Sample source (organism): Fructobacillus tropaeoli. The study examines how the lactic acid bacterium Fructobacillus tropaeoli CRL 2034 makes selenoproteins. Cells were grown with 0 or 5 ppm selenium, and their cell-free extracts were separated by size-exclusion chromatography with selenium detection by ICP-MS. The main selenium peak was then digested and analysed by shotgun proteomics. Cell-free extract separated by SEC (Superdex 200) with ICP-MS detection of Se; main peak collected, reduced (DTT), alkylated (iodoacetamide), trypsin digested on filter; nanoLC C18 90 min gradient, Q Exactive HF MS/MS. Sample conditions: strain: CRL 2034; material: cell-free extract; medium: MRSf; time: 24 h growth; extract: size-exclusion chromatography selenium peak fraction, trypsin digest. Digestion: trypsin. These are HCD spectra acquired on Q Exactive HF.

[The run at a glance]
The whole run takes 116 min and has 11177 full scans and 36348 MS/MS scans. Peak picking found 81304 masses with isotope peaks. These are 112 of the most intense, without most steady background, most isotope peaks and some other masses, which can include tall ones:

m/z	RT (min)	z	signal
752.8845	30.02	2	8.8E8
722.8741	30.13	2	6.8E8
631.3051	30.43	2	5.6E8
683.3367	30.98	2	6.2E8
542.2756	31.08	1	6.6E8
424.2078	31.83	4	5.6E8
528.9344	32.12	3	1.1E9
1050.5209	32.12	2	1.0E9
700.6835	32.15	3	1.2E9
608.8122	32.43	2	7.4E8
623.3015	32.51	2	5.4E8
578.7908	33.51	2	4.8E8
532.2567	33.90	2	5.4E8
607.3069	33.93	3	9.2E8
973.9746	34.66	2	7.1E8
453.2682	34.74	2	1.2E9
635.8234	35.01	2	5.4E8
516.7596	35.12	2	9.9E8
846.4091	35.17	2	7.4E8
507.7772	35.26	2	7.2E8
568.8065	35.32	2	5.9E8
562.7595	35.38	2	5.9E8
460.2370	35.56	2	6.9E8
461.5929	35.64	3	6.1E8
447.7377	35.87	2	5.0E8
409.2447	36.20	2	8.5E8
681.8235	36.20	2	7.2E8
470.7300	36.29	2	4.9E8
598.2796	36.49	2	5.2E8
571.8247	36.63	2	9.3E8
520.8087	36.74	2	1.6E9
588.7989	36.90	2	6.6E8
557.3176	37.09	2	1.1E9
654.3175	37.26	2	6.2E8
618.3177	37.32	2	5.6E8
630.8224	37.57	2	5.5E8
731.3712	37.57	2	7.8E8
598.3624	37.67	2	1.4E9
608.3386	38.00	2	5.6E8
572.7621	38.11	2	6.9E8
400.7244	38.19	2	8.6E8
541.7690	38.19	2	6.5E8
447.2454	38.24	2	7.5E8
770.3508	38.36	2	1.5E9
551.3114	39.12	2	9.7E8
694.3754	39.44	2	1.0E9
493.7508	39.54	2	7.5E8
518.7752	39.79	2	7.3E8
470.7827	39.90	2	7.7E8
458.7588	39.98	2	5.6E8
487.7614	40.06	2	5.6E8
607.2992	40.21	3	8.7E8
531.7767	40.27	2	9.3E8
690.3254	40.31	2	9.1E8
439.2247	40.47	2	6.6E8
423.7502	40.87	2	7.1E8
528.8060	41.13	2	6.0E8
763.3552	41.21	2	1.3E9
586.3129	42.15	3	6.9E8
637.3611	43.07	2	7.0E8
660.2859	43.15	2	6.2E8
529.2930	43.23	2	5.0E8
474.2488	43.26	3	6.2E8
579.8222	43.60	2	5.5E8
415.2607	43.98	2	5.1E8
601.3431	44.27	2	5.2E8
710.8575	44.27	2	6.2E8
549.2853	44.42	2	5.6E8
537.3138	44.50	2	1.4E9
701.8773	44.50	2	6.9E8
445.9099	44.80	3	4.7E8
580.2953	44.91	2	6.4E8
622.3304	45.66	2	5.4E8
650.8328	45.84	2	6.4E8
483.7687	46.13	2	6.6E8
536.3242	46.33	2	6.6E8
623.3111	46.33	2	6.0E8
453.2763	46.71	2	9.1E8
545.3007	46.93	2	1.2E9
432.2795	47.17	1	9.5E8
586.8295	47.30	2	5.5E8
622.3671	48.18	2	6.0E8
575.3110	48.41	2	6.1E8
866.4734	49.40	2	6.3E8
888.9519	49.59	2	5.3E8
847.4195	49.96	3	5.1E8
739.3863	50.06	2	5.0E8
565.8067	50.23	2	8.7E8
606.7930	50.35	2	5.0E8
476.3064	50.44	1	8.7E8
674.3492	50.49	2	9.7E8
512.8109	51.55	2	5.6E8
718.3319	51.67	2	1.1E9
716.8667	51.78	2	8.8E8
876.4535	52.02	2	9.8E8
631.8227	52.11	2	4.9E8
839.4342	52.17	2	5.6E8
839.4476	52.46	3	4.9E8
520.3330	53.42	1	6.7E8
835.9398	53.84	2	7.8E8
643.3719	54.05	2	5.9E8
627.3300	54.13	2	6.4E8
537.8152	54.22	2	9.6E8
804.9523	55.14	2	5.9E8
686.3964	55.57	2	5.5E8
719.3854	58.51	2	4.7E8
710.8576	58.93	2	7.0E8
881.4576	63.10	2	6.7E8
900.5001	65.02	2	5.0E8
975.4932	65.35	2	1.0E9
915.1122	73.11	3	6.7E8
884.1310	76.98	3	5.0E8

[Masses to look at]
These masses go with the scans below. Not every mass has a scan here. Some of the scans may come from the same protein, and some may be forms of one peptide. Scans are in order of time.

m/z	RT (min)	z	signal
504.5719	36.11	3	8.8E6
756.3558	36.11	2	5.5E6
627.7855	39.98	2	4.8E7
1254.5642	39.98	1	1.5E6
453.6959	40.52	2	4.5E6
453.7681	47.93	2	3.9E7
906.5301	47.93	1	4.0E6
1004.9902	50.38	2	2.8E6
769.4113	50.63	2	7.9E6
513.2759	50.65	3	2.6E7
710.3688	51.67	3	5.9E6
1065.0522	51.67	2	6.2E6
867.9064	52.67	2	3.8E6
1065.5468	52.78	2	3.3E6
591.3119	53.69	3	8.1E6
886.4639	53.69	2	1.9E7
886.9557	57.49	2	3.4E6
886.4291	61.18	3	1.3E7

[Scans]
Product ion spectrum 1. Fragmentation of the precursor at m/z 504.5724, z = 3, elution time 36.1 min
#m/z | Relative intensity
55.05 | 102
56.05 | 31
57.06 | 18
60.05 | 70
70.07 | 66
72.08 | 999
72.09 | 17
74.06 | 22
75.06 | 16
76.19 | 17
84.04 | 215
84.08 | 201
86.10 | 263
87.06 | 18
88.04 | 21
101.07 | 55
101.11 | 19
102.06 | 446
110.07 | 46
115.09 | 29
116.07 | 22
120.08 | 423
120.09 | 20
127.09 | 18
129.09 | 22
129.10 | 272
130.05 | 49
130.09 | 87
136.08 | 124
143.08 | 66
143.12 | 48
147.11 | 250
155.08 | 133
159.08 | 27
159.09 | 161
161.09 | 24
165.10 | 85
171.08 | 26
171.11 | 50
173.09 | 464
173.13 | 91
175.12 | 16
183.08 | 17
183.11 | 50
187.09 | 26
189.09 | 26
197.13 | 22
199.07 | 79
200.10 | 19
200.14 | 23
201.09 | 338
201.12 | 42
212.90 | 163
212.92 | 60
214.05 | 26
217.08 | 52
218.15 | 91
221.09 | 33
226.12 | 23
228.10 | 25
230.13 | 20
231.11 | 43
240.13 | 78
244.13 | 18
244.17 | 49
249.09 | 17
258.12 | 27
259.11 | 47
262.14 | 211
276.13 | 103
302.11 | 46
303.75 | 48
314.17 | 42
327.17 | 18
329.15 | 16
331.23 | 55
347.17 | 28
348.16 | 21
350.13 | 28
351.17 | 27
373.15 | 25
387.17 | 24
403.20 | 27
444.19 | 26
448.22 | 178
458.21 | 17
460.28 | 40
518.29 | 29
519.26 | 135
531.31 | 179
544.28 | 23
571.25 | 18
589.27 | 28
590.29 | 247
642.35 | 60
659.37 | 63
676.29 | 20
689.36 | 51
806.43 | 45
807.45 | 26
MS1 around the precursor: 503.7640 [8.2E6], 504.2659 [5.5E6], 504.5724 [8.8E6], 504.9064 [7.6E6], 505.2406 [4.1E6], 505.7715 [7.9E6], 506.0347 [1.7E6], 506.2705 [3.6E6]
Proposed peptide: EKYGESEVAAWDK (high, 99%)
Protein: Lipoprotein (FTRO_0060630, A0A3F3H418)
Fragment assignments: {"60.05": "imm(S)", "72.08": "imm(V)", "74.06": "y1++", "84.04": "imm(E-H2O)", "84.08": "imm(K-NH3)", "88.04": "imm(D)", "101.11": "imm(K)", "102.06": "a1", "129.10": "y1-H2O", "130.09": "y1-NH3", "136.08": "imm(Y)", "147.11": "y1", "159.09": "imm(W)", "240.13": "b2-H2O", "244.13": "y2-H2O", "262.14": "y2", "350.13": "internal-YGE", "373.15": "internal-AWD", "403.20": "b3-H2O", "444.19": "internal-AAWD", "448.22": "y3", "519.26": "y4", "590.29": "y5", "676.29": "b6-H2O", "689.36": "y6"}

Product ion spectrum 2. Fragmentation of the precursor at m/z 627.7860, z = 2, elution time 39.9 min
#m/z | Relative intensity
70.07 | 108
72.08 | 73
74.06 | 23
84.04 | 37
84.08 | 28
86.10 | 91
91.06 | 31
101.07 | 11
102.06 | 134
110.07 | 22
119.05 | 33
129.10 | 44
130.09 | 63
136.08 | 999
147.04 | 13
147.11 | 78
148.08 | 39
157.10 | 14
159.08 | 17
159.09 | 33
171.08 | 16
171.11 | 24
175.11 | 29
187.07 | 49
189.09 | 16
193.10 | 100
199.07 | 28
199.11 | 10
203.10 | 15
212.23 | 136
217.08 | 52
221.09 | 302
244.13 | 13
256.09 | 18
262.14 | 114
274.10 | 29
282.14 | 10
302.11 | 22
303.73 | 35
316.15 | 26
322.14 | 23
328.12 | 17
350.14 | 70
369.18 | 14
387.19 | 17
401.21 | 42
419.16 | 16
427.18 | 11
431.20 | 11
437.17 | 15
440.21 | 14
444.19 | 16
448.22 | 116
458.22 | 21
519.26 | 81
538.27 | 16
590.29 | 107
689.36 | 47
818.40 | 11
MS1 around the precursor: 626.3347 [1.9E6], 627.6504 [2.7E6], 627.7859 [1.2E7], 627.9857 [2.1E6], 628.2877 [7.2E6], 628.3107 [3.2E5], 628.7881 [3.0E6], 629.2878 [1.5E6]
Compared with scan 1, this peptide measures about 257.14 Da lighter. The peaks in common include that scan's y1, y2, y3, y4, y5 and y6.
Proposed peptide: YGESEVAAWDK (high, 99%)
Protein: Lipoprotein (FTRO_0060630, A0A3F3H418)
Fragment assignments: {"72.08": "imm(V)", "84.04": "imm(E-H2O)", "84.08": "imm(K-NH3)", "102.06": "imm(E)", "129.10": "y1-H2O", "130.09": "y1-NH3", "136.08": "imm(Y)", "147.11": "y1", "159.08": "internal-GE-CO", "159.09": "imm(W)", "171.11": "internal-VA", "187.07": "internal-GE", "189.09": "internal-ES-CO", "193.10": "a2", "199.07": "internal-ES-H2O", "217.08": "internal-ES", "221.09": "b2", "244.13": "y2-H2O", "256.09": "internal-GES-H2O", "262.14": "y2", "274.10": "internal-GES", "302.11": "internal-WD", "316.15": "internal-SEV", "322.14": "a3", "350.14": "b3", "387.19": "internal-SEVA", "419.16": "b4-H2O", "431.20": "y3-NH3", "437.17": "b4", "444.19": "internal-AAWD", "448.22": "y3", "519.26": "y4", "590.29": "y5", "689.36": "y6", "818.40": "y7"}

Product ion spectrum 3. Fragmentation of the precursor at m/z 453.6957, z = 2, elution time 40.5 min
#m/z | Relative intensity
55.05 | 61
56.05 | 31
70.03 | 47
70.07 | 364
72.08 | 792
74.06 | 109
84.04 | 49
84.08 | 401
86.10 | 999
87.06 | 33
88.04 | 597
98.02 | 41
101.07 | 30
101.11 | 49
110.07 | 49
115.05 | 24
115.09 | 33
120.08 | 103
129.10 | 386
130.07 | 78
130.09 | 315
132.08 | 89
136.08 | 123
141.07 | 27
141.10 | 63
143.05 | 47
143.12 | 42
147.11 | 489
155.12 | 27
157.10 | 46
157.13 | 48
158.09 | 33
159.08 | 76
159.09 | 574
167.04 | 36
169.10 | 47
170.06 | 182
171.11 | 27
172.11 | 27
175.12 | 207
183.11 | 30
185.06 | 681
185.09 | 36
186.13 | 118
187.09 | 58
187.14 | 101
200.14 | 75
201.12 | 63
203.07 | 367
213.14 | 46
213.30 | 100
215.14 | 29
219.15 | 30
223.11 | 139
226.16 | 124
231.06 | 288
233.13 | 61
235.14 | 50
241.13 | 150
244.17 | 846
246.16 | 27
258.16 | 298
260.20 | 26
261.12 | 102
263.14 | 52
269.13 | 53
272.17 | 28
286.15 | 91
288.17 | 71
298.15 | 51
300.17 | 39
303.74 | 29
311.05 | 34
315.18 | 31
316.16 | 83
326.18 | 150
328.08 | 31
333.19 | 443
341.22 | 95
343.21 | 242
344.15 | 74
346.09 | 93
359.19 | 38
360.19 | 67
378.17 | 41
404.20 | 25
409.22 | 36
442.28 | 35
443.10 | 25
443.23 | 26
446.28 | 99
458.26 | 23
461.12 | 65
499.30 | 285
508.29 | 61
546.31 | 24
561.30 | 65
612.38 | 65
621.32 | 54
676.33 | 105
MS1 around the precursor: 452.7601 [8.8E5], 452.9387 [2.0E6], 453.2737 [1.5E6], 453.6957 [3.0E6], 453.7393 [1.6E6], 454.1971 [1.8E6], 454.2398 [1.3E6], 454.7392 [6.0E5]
Proposed peptide: DDDDIWK (high, 99%)
Protein: Lipoprotein (FTRO_0060630, A0A3F3H418)
Fragment assignments: {"84.08": "imm(K-NH3)", "86.10": "imm(L/I)", "88.04": "a1", "101.11": "imm(K)", "129.10": "y1-H2O", "130.09": "y1-NH3", "147.11": "y1", "159.09": "imm(W)", "203.07": "a2", "231.06": "b2", "315.18": "y2-H2O", "316.16": "y2-NH3", "328.08": "b3-H2O", "333.19": "y2", "344.15": "internal-DDI", "346.09": "b3", "443.10": "b4-H2O", "446.28": "y3", "461.12": "b4", "561.30": "y4", "676.33": "y5"}
Apparently also in the isolation window: VGKPYVTLGVPAR (3+), giving b2 157.10, y1 175.12, y2 246.16, y3 343.21, y4 442.28, y5 499.30, y6 612.38

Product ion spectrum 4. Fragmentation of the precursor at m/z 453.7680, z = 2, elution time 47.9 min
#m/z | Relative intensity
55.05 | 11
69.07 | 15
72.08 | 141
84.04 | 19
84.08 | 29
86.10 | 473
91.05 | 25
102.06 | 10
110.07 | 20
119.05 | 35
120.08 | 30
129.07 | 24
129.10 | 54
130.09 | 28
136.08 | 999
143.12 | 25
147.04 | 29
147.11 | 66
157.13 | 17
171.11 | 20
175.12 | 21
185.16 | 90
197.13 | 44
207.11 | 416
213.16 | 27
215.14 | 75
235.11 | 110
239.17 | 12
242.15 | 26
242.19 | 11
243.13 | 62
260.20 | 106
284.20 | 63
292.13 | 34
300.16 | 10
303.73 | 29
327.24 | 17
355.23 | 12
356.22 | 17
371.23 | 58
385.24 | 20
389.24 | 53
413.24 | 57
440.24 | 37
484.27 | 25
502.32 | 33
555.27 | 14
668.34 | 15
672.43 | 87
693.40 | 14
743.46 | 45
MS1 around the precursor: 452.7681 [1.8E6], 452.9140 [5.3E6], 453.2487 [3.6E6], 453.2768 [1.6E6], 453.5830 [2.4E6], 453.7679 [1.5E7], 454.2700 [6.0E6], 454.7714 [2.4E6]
Proposed peptide: YAGLIELK (high, 99%)
Protein: Lipoprotein (FTRO_0060630, A0A3F3H418)
Fragment assignments: {"84.04": "imm(E-H2O)", "84.08": "imm(K-NH3)", "86.10": "imm(L/I)", "102.06": "imm(E)", "129.07": "internal-AG", "129.10": "y1-H2O", "130.09": "y1-NH3", "136.08": "imm(Y)", "143.12": "internal-GL-CO", "147.11": "y1", "171.11": "internal-GL", "207.11": "a2", "215.14": "internal-IE-CO", "235.11": "b2", "242.15": "internal-AGL", "242.19": "y2-H2O", "243.13": "internal-IE", "260.20": "y2", "284.20": "internal-GLI", "292.13": "b3", "355.23": "internal-AGLI", "356.22": "internal-LIE", "371.23": "y3-H2O", "389.24": "y3", "413.24": "internal-GLIE", "502.32": "y4", "672.43": "y6", "743.46": "y7"}

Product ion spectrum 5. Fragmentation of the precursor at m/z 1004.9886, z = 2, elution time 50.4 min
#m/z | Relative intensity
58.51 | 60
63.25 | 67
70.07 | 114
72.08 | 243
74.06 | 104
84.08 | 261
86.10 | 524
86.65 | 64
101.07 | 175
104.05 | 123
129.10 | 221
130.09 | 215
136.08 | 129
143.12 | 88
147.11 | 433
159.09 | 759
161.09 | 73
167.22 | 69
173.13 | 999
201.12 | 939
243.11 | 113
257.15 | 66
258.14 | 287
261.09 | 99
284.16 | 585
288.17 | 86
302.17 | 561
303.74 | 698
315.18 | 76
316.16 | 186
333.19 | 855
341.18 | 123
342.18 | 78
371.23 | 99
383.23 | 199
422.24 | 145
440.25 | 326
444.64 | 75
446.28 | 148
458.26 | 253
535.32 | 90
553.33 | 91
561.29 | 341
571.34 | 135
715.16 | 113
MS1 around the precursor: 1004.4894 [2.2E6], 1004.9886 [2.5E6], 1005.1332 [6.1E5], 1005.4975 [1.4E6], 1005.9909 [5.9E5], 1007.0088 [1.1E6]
Proposed peptide: TVTVGIMSANKDDDDIWK isolated at M+1 (fairly high, 90%)
Protein: Lipoprotein (FTRO_0060630, A0A3F3H418)
Fragment assignments: {"72.08": "imm(V)", "74.06": "a1", "84.08": "imm(K-NH3)", "86.10": "imm(L/I)", "104.05": "imm(M)", "129.10": "y1-H2O", "130.09": "y1-NH3", "147.11": "y1", "159.09": "imm(W)", "173.13": "a2", "201.12": "b2", "258.14": "internal-TVG", "284.16": "b3-H2O", "302.17": "b3", "315.18": "y2-H2O", "316.16": "y2-NH3", "333.19": "y2", "371.23": "internal-TVGI", "383.23": "b4-H2O", "440.25": "b5-H2O", "446.28": "y3", "458.26": "b5", "553.33": "b6-H2O", "561.29": "y4", "571.34": "b6"}

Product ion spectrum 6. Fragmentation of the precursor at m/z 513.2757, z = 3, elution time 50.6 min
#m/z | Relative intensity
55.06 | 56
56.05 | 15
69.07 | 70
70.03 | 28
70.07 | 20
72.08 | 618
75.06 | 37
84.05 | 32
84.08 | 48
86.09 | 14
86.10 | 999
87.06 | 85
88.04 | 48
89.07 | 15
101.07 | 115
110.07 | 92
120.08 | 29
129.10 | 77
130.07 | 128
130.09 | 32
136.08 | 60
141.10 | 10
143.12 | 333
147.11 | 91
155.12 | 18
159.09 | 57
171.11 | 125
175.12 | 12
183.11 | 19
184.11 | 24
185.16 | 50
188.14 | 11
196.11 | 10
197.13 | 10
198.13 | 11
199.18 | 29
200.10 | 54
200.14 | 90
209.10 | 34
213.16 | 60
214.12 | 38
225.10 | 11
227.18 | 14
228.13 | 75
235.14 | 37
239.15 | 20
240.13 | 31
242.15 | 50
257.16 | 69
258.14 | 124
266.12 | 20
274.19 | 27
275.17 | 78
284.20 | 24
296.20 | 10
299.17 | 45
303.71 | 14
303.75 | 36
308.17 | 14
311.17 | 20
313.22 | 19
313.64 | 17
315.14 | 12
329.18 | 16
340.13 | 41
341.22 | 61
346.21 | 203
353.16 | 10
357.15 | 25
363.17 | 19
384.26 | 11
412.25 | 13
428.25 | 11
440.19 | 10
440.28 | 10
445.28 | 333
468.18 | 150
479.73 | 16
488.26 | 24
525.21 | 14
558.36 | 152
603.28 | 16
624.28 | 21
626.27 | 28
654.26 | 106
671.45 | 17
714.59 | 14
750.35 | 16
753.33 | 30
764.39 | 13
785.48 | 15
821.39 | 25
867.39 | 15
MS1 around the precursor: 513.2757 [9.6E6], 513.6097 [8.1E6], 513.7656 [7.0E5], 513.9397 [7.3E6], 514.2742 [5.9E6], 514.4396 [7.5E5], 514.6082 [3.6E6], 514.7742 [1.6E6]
Proposed peptide: DSHQWVNIIVAQK (high, 99%)
Protein: Lipoprotein (FTRO_0060630, A0A3F3H418)
Fragment assignments: {"72.08": "imm(V)", "84.05": "imm(Q-NH3)", "84.08": "imm(K-NH3)", "86.10": "imm(L/I)", "87.06": "imm(N)", "88.04": "a1", "101.07": "imm(Q)", "110.07": "imm(H)", "129.10": "y1-H2O", "130.09": "y1-NH3", "147.11": "y1", "159.09": "imm(W)", "185.16": "internal-IV-CO", "199.18": "internal-II-CO", "200.10": "internal-AQ", "213.16": "internal-IV", "214.12": "internal-VN", "225.10": "internal-SH", "227.18": "internal-II", "257.16": "y2-H2O", "258.14": "y2-NH3", "266.12": "internal-HQ", "275.17": "y2", "284.20": "internal-IVA", "299.17": "internal-VAQ", "315.14": "internal-QW", "329.18": "y3-NH3", "340.13": "b3", "346.21": "y3", "353.16": "internal-SHQ", "428.25": "y4-NH3", "440.19": "a4", "440.28": "internal-VNII", "445.28": "y4", "468.18": "b4", "558.36": "y5", "626.27": "a5", "654.26": "b5", "671.45": "y6", "753.33": "b6", "785.48": "y7", "867.39": "b7"}
Apparently also in the isolation window: GIGLAVAHAFDNAGAR (3+), giving b2 171.11, y1 175.12, b3 228.13, b4 341.22, b5 412.25, y5 488.26, y6 603.28, y7 750.35, y8 821.39

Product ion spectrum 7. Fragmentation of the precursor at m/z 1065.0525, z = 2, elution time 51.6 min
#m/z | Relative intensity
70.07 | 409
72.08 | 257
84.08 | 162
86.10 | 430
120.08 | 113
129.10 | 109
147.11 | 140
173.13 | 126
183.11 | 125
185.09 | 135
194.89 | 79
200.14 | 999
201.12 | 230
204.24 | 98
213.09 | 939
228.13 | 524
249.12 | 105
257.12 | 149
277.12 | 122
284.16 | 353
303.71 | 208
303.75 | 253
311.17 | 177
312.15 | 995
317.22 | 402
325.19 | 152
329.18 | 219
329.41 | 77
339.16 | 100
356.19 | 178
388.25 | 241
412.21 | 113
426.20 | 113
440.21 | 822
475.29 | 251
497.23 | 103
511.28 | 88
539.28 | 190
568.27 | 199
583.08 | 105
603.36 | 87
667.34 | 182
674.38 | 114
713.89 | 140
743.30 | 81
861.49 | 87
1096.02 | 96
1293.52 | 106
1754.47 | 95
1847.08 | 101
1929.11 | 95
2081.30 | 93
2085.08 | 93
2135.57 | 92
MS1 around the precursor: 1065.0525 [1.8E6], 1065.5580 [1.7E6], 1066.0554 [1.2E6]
Proposed peptide: NLPDVQGAVINGNYAQSAGLK (high, 99%)
Protein: Lipoprotein (FTRO_0060630, A0A3F3H418)
Fragment assignments: {"70.07": "imm(P)", "72.08": "imm(V)", "84.08": "imm(K-NH3)", "86.10": "imm(L/I)", "129.10": "y1-H2O", "147.11": "y1", "185.09": "internal-PD-CO", "200.14": "a2", "213.09": "internal-PD", "228.13": "b2", "257.12": "internal-QGA", "312.15": "internal-PDV", "317.22": "y3", "325.19": "b3", "329.18": "internal-SAGL", "356.19": "internal-VQGA", "388.25": "y4", "440.21": "b4", "475.29": "y5", "539.28": "b5", "568.27": "internal-PDVQGA", "667.34": "b6", "674.38": "y7"}

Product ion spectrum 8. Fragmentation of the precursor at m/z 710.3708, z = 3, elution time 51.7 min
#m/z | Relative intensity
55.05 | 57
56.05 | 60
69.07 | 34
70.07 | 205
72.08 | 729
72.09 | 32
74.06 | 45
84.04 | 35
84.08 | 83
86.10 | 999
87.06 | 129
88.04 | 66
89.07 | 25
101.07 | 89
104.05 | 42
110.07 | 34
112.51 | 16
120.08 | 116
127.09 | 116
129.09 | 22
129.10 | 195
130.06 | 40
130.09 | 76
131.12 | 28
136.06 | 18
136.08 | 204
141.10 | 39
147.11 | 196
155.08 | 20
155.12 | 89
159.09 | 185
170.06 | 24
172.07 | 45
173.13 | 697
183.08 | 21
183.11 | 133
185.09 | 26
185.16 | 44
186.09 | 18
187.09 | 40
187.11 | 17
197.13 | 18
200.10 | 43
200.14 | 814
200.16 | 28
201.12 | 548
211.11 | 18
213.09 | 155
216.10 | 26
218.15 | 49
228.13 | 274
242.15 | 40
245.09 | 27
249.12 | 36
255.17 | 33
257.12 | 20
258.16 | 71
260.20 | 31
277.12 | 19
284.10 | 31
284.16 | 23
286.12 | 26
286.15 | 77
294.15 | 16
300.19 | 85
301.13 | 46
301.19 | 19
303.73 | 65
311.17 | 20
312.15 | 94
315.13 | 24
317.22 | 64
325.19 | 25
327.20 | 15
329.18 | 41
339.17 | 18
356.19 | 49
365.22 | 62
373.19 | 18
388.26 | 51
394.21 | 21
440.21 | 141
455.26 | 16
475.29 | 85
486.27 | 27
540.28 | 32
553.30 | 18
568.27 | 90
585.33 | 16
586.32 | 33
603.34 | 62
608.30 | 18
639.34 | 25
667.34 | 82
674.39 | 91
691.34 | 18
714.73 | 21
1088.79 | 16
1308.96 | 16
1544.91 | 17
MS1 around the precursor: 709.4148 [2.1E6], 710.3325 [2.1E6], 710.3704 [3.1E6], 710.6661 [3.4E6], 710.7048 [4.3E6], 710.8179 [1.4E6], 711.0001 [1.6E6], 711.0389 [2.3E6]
Same neutral mass as scan 7, at another charge and at about the same time. Recurring here: that scan's b3, b4, b6, y1, y3, y4, y5 and y7.
Proposed peptide: NLPDVQGAVINGNYAQSAGLK (high, 98%)
Protein: Lipoprotein (FTRO_0060630, A0A3F3H418)
Fragment assignments: {"70.07": "imm(P)", "72.08": "imm(V)", "74.06": "y1++", "84.04": "imm(Q-NH3)", "84.08": "imm(K-NH3)", "86.10": "imm(L/I)", "87.06": "a1", "88.04": "imm(D)", "101.07": "imm(Q)", "129.10": "y1-H2O", "130.09": "y1-NH3", "136.08": "imm(Y)", "147.11": "y1", "172.07": "internal-NG", "185.09": "internal-PD-CO", "186.09": "internal-QG", "200.10": "internal-AQ", "200.14": "a2", "211.11": "b2-NH3", "213.09": "internal-PD", "216.10": "internal-QS", "228.13": "b2", "242.15": "internal-AGL", "257.12": "internal-QGA", "260.20": "y2", "300.19": "y3-NH3", "312.15": "internal-PDV", "317.22": "y3", "325.19": "b3", "329.18": "y7-NH3++", "356.19": "internal-VQGA", "388.26": "y4", "440.21": "b4", "475.29": "y5", "568.27": "internal-PDVQGA", "585.33": "y6-H2O", "586.32": "y6-NH3", "603.34": "y6", "639.34": "a6", "667.34": "b6", "674.39": "y7"}

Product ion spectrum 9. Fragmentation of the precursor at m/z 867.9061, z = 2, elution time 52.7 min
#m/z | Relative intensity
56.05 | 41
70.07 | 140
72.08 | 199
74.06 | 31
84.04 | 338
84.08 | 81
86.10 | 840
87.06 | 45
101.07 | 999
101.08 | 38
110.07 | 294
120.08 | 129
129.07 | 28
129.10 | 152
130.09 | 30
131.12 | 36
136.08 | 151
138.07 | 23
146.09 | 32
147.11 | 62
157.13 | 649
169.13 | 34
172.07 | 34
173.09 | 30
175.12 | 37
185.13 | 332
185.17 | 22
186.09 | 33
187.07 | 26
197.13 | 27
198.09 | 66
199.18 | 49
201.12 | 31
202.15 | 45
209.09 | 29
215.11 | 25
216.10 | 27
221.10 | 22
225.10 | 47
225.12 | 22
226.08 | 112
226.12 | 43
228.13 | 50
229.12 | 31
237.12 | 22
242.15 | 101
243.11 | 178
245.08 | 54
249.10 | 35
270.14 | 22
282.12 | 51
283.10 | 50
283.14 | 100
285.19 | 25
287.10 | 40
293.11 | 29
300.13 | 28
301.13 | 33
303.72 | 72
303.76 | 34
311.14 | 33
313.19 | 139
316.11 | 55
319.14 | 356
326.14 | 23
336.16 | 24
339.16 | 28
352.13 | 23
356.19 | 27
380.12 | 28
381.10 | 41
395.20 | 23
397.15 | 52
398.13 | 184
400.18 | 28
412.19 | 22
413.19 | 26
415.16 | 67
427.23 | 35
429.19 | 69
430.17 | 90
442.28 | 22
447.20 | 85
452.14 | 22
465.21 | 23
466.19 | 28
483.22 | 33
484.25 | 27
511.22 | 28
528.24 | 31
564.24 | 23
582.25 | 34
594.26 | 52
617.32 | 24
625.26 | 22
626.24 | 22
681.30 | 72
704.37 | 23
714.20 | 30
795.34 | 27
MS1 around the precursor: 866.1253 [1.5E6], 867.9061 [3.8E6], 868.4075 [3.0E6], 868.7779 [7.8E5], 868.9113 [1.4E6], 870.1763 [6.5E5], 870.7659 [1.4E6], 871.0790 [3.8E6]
Proposed peptide: ALQNGDIDLNSFQHY (high, 99%)
Protein: Lipoprotein (FTRO_0060630, A0A3F3H418)
Fragment assignments: {"84.04": "imm(Q-NH3)", "86.10": "imm(L/I)", "87.06": "imm(N)", "101.07": "imm(Q)", "110.07": "imm(H)", "120.08": "imm(F)", "136.08": "imm(Y)", "157.13": "a2", "185.13": "b2", "285.19": "a3", "287.10": "internal-NGD", "300.13": "internal-QNG", "301.13": "y2-H2O", "313.19": "b3", "319.14": "y2", "356.19": "internal-LQN", "400.18": "internal-NGDI", "413.19": "internal-FQH", "415.16": "internal-QNGD", "427.23": "b4", "429.19": "y3-H2O", "430.17": "y3-NH3", "447.20": "y3", "484.25": "b5", "582.25": "b6-NH3", "594.26": "y4", "681.30": "y5", "795.34": "y6"}

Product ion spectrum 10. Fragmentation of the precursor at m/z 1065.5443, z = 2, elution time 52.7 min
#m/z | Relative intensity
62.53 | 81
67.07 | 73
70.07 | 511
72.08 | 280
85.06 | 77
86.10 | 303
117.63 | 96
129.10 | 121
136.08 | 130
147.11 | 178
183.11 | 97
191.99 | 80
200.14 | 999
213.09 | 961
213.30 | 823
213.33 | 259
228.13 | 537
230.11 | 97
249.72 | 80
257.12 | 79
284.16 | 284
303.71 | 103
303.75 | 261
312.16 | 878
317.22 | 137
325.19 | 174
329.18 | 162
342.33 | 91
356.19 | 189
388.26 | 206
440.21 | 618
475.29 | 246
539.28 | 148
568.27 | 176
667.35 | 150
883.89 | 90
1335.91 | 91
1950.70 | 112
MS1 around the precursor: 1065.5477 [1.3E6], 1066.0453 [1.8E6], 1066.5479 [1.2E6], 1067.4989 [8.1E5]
Relative to scan 8, this peptide measures about 0.98 Da heavier. Shared peaks include that scan's b2, b3, b4, b6, y1, y3, y4 and y5.
Proposed peptide: NLPDVQGAVIN[+0.9840]GNYAQSAGLK (medium, 65%); NLPDVQGAVINGN[+0.9840]YAQSAGLK (very low, 20%)
Protein: Lipoprotein (FTRO_0060630, A0A3F3H418)
Fragment assignments (top candidate): {"70.07": "imm(P)", "72.08": "imm(V)", "86.10": "imm(L/I)", "129.10": "y1-H2O", "136.08": "imm(Y)", "147.11": "y1", "200.14": "a2", "213.09": "internal-PD", "228.13": "b2", "257.12": "internal-QGA", "312.16": "internal-PDV", "317.22": "y3", "325.19": "b3", "329.18": "internal-SAGL", "356.19": "internal-VQGA", "388.26": "y4", "440.21": "b4", "475.29": "y5", "539.28": "b5", "568.27": "internal-PDVQGA", "667.35": "b6"}

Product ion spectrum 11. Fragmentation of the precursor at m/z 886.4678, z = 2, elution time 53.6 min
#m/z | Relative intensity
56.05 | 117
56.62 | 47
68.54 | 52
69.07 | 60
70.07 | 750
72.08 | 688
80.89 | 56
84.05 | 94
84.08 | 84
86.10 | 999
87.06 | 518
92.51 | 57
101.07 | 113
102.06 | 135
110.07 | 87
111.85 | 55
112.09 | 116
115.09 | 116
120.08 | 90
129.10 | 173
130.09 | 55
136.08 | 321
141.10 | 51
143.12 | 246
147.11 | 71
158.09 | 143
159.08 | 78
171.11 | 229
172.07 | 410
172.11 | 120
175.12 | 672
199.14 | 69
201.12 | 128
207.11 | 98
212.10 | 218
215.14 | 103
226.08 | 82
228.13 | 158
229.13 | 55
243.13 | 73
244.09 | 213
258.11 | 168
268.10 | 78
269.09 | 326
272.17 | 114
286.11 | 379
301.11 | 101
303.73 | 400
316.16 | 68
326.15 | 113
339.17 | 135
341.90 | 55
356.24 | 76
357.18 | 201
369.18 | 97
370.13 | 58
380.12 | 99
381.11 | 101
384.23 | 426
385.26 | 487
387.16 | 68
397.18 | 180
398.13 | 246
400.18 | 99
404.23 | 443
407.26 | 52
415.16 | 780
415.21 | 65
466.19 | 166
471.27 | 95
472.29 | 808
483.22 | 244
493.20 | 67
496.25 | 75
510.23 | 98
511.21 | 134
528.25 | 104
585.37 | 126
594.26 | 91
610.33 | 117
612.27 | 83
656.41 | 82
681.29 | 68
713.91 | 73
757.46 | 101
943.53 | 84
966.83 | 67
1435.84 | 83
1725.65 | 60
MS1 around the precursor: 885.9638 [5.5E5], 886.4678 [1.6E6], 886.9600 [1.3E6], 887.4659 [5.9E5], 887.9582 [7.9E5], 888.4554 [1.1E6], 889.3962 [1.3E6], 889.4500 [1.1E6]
Proposed peptide: NGNELTSIGETAISPIR (fairly high, 90%)
Protein: Lipoprotein (FTRO_0060630, A0A3F3H418)
Fragment assignments: {"70.07": "imm(P)", "84.05": "imm(E-H2O)", "86.10": "imm(L/I)", "87.06": "a1", "102.06": "imm(E)", "112.09": "imm(R-NH3)", "143.12": "internal-IG-CO", "158.09": "y1-NH3", "171.11": "internal-IG", "172.07": "b2", "175.12": "y1", "201.12": "internal-SI", "215.14": "internal-LT", "226.08": "internal-NE-H2O", "243.13": "internal-EL", "244.09": "internal-NE", "268.10": "b3-H2O", "269.09": "b3-NH3", "286.11": "b3", "301.11": "internal-GNE", "339.17": "internal-NEL-H2O", "357.18": "internal-NEL", "385.26": "y3", "387.16": "a4", "398.13": "b4-NH3", "415.16": "b4", "472.29": "y4", "510.23": "b5-H2O", "511.21": "b5-NH3", "528.25": "b5", "585.37": "y5", "612.27": "b6-NH3", "656.41": "y6", "757.46": "y7", "943.53": "y9"}

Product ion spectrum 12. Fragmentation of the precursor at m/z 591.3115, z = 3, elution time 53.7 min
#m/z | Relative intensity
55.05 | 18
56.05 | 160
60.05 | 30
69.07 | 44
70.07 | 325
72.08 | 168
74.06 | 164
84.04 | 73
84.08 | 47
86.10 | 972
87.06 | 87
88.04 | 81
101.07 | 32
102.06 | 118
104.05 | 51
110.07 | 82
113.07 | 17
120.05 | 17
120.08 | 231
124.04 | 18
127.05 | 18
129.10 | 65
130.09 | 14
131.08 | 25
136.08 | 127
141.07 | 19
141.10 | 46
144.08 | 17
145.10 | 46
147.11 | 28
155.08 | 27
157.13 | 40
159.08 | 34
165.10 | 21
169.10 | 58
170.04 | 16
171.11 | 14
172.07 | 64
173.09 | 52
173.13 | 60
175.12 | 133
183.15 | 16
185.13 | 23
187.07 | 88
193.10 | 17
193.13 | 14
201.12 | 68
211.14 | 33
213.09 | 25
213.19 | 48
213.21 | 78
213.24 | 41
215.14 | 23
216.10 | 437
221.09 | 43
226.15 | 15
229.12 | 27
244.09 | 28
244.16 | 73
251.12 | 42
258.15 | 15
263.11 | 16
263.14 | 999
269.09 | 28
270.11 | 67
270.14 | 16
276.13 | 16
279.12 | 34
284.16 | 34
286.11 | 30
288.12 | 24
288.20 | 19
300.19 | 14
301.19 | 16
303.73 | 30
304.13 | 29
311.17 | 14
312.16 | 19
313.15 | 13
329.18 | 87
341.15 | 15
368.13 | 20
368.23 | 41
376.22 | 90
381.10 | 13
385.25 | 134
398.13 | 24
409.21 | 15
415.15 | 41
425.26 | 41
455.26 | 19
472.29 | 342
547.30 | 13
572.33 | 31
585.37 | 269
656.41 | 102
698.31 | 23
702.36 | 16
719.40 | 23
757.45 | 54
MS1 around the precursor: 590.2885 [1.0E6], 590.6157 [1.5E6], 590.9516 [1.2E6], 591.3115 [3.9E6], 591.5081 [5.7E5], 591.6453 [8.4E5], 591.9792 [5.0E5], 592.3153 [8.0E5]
The same neutral mass as scan 11, at another charge and at about the same time. Shared peaks include scan 11's b3, b4, y1, y3, y4, y5, y6 and y7.
Proposed peptide: NGNELTSIGETAISPIR (high, 99%)
Protein: Lipoprotein (FTRO_0060630, A0A3F3H418)
Fragment assignments: {"60.05": "imm(S)", "70.07": "imm(P)", "74.06": "imm(T)", "84.04": "imm(E-H2O)", "86.10": "imm(L/I)", "87.06": "a1", "102.06": "imm(E)", "144.08": "a2", "172.07": "b2", "175.12": "y1", "193.13": "y3++", "258.15": "internal-SIG", "269.09": "b3-NH3", "270.11": "internal-GET-H2O", "286.11": "b3", "288.12": "internal-GET", "288.20": "y2", "368.23": "y3-NH3", "385.25": "y3", "398.13": "b4-NH3", "415.15": "b4", "455.26": "y4-NH3", "472.29": "y4", "585.37": "y5", "656.41": "y6", "698.31": "b7-H2O", "757.45": "y7"}

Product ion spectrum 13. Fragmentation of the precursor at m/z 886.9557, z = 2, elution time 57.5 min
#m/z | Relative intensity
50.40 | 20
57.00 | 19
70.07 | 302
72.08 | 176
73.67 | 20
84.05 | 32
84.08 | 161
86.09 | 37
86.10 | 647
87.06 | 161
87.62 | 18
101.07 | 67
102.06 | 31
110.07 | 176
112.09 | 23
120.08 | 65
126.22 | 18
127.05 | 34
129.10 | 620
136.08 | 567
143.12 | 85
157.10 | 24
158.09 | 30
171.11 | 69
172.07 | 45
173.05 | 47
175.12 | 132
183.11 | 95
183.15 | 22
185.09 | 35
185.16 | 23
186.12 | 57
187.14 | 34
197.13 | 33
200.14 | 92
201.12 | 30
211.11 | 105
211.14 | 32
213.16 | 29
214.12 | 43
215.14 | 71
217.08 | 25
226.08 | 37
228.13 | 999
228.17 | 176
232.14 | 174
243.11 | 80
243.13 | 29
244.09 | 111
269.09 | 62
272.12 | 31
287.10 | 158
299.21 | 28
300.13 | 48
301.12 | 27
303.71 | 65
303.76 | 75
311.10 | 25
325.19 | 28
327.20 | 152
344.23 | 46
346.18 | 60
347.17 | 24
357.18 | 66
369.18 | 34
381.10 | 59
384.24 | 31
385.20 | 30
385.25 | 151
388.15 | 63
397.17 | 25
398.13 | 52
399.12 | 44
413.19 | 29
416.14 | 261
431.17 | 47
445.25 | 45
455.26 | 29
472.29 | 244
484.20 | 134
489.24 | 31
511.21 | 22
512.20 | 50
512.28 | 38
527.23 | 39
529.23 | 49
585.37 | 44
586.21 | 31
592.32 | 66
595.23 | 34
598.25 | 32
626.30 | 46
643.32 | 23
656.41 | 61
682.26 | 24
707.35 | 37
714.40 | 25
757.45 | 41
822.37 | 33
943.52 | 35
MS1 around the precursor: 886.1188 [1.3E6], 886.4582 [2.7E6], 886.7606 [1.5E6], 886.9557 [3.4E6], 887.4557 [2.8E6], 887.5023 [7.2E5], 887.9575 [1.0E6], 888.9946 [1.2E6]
Compared with scan 11, the neutral mass is about 0.98 Da heavier. The peaks in common include that scan's y1, y3, y4, y5, y6, y7 and y9. Moved by the same mass: scan 11's b4 to 416.14, b5 to 529.23.
Proposed peptide: N[+0.9840]GNELTSIGETAISPIR (low, 60%); NGN[+0.9840]ELTSIGETAISPIR (very low, 35%)
These differ only in where the modification sits.
Protein: Lipoprotein (FTRO_0060630, A0A3F3H418)
Fragment assignments (top candidate): {"70.07": "imm(P)", "84.05": "imm(E-H2O)", "86.10": "imm(L/I)", "87.06": "imm(N)", "102.06": "imm(E)", "112.09": "imm(R-NH3)", "158.09": "y1-NH3", "173.05": "b2", "175.12": "y1", "269.09": "b3-H2O", "287.10": "b3", "357.18": "internal-NEL", "385.25": "y3", "388.15": "a4", "398.13": "b4-H2O", "399.12": "b4-NH3", "416.14": "b4", "455.26": "y4-NH3", "472.29": "y4", "511.21": "b5-H2O", "512.20": "b5-NH3", "529.23": "b5", "585.37": "y5", "656.41": "y6", "757.45": "y7", "943.52": "y9"}

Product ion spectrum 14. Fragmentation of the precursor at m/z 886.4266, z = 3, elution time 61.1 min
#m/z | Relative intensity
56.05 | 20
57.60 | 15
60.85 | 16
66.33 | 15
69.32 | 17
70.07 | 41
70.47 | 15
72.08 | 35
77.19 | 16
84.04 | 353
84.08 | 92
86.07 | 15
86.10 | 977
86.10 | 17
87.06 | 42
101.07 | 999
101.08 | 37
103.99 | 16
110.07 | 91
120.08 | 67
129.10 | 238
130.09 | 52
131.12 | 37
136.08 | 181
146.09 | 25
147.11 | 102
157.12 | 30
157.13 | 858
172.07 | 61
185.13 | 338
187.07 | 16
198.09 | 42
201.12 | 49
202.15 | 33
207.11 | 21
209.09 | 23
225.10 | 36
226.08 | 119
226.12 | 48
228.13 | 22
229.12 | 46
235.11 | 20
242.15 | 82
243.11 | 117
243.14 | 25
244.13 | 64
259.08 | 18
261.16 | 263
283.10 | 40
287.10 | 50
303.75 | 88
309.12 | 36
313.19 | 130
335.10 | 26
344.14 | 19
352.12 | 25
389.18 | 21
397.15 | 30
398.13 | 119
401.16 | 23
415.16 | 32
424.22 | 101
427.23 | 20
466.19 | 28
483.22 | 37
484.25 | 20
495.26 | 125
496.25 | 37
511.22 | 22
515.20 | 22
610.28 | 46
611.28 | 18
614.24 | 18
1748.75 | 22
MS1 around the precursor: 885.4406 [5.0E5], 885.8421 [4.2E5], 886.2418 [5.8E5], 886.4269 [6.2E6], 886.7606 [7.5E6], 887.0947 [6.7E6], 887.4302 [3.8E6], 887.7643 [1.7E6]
Relative to scan 9, this peptide measures about 922.46 Da heavier. Recurring here: scan 9's b2, b3, b4 and b5.
Proposed peptide: ALQNGDIDLNSFQHYAFLDAYNK (fairly high, 90%)
Protein: Lipoprotein (FTRO_0060630, A0A3F3H418)
Fragment assignments: {"84.04": "imm(Q-NH3)", "84.08": "imm(K-NH3)", "86.10": "imm(L/I)", "87.06": "imm(N)", "101.07": "imm(Q)", "110.07": "imm(H)", "120.08": "imm(F)", "129.10": "y1-H2O", "130.09": "y1-NH3", "136.08": "imm(Y)", "147.11": "y1", "157.13": "a2", "172.07": "internal-NG", "185.13": "b2", "187.07": "internal-DA", "201.12": "internal-DI-CO", "207.11": "internal-SF-CO", "228.13": "internal-LN", "229.12": "internal-DI", "235.11": "internal-SF", "242.15": "internal-LQ", "243.11": "internal-QN", "243.14": "y2-H2O", "244.13": "y2-NH3", "261.16": "y2", "287.10": "internal-NGD", "313.19": "b3", "401.16": "internal-GDID", "415.16": "internal-QNGD", "424.22": "y3", "427.23": "b4", "484.25": "b5", "495.26": "y4", "610.28": "y5"}

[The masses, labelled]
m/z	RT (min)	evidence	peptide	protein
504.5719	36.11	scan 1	EKYGESEVAAWDK	Lipoprotein (A0A3F3H418)
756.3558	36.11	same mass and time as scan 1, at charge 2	EKYGESEVAAWDK	Lipoprotein (A0A3F3H418)
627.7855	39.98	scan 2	YGESEVAAWDK	Lipoprotein (A0A3F3H418)
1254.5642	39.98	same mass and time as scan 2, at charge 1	YGESEVAAWDK	Lipoprotein (A0A3F3H418)
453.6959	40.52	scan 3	DDDDIWK	Lipoprotein (A0A3F3H418)
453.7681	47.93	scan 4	YAGLIELK	Lipoprotein (A0A3F3H418)
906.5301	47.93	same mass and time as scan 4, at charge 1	YAGLIELK	Lipoprotein (A0A3F3H418)
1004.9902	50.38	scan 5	TVTVGIMSANKDDDDIWK isolated at M+1	Lipoprotein (A0A3F3H418)
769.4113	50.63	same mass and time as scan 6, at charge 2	DSHQWVNIIVAQK	Lipoprotein (A0A3F3H418)
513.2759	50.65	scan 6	DSHQWVNIIVAQK	Lipoprotein (A0A3F3H418)
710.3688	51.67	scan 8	NLPDVQGAVINGNYAQSAGLK	Lipoprotein (A0A3F3H418)
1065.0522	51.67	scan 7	NLPDVQGAVINGNYAQSAGLK	Lipoprotein (A0A3F3H418)
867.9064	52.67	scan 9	ALQNGDIDLNSFQHY	Lipoprotein (A0A3F3H418)
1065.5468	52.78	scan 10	NLPDVQGAVIN[+0.9840]GNYAQSAGLK (uncertain)	Lipoprotein (A0A3F3H418)
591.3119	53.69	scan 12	NGNELTSIGETAISPIR	Lipoprotein (A0A3F3H418)
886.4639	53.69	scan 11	NGNELTSIGETAISPIR	Lipoprotein (A0A3F3H418)
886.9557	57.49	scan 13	N[+0.9840]GNELTSIGETAISPIR (site uncertain)	Lipoprotein (A0A3F3H418)
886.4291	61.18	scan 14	ALQNGDIDLNSFQHYAFLDAYNK	Lipoprotein (A0A3F3H418)

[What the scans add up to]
- Scans 1, 2, 3, 4, 5, 6, 7, 8, 9, 10, 11, 12, 13 and 14: 10 peptides of Lipoprotein (FTRO_0060630, A0A3F3H418). These scans cover residues 34-51, 79-101, 103-119, 155-162, 193-213, 226-238 and 264-276 of its 279 residues.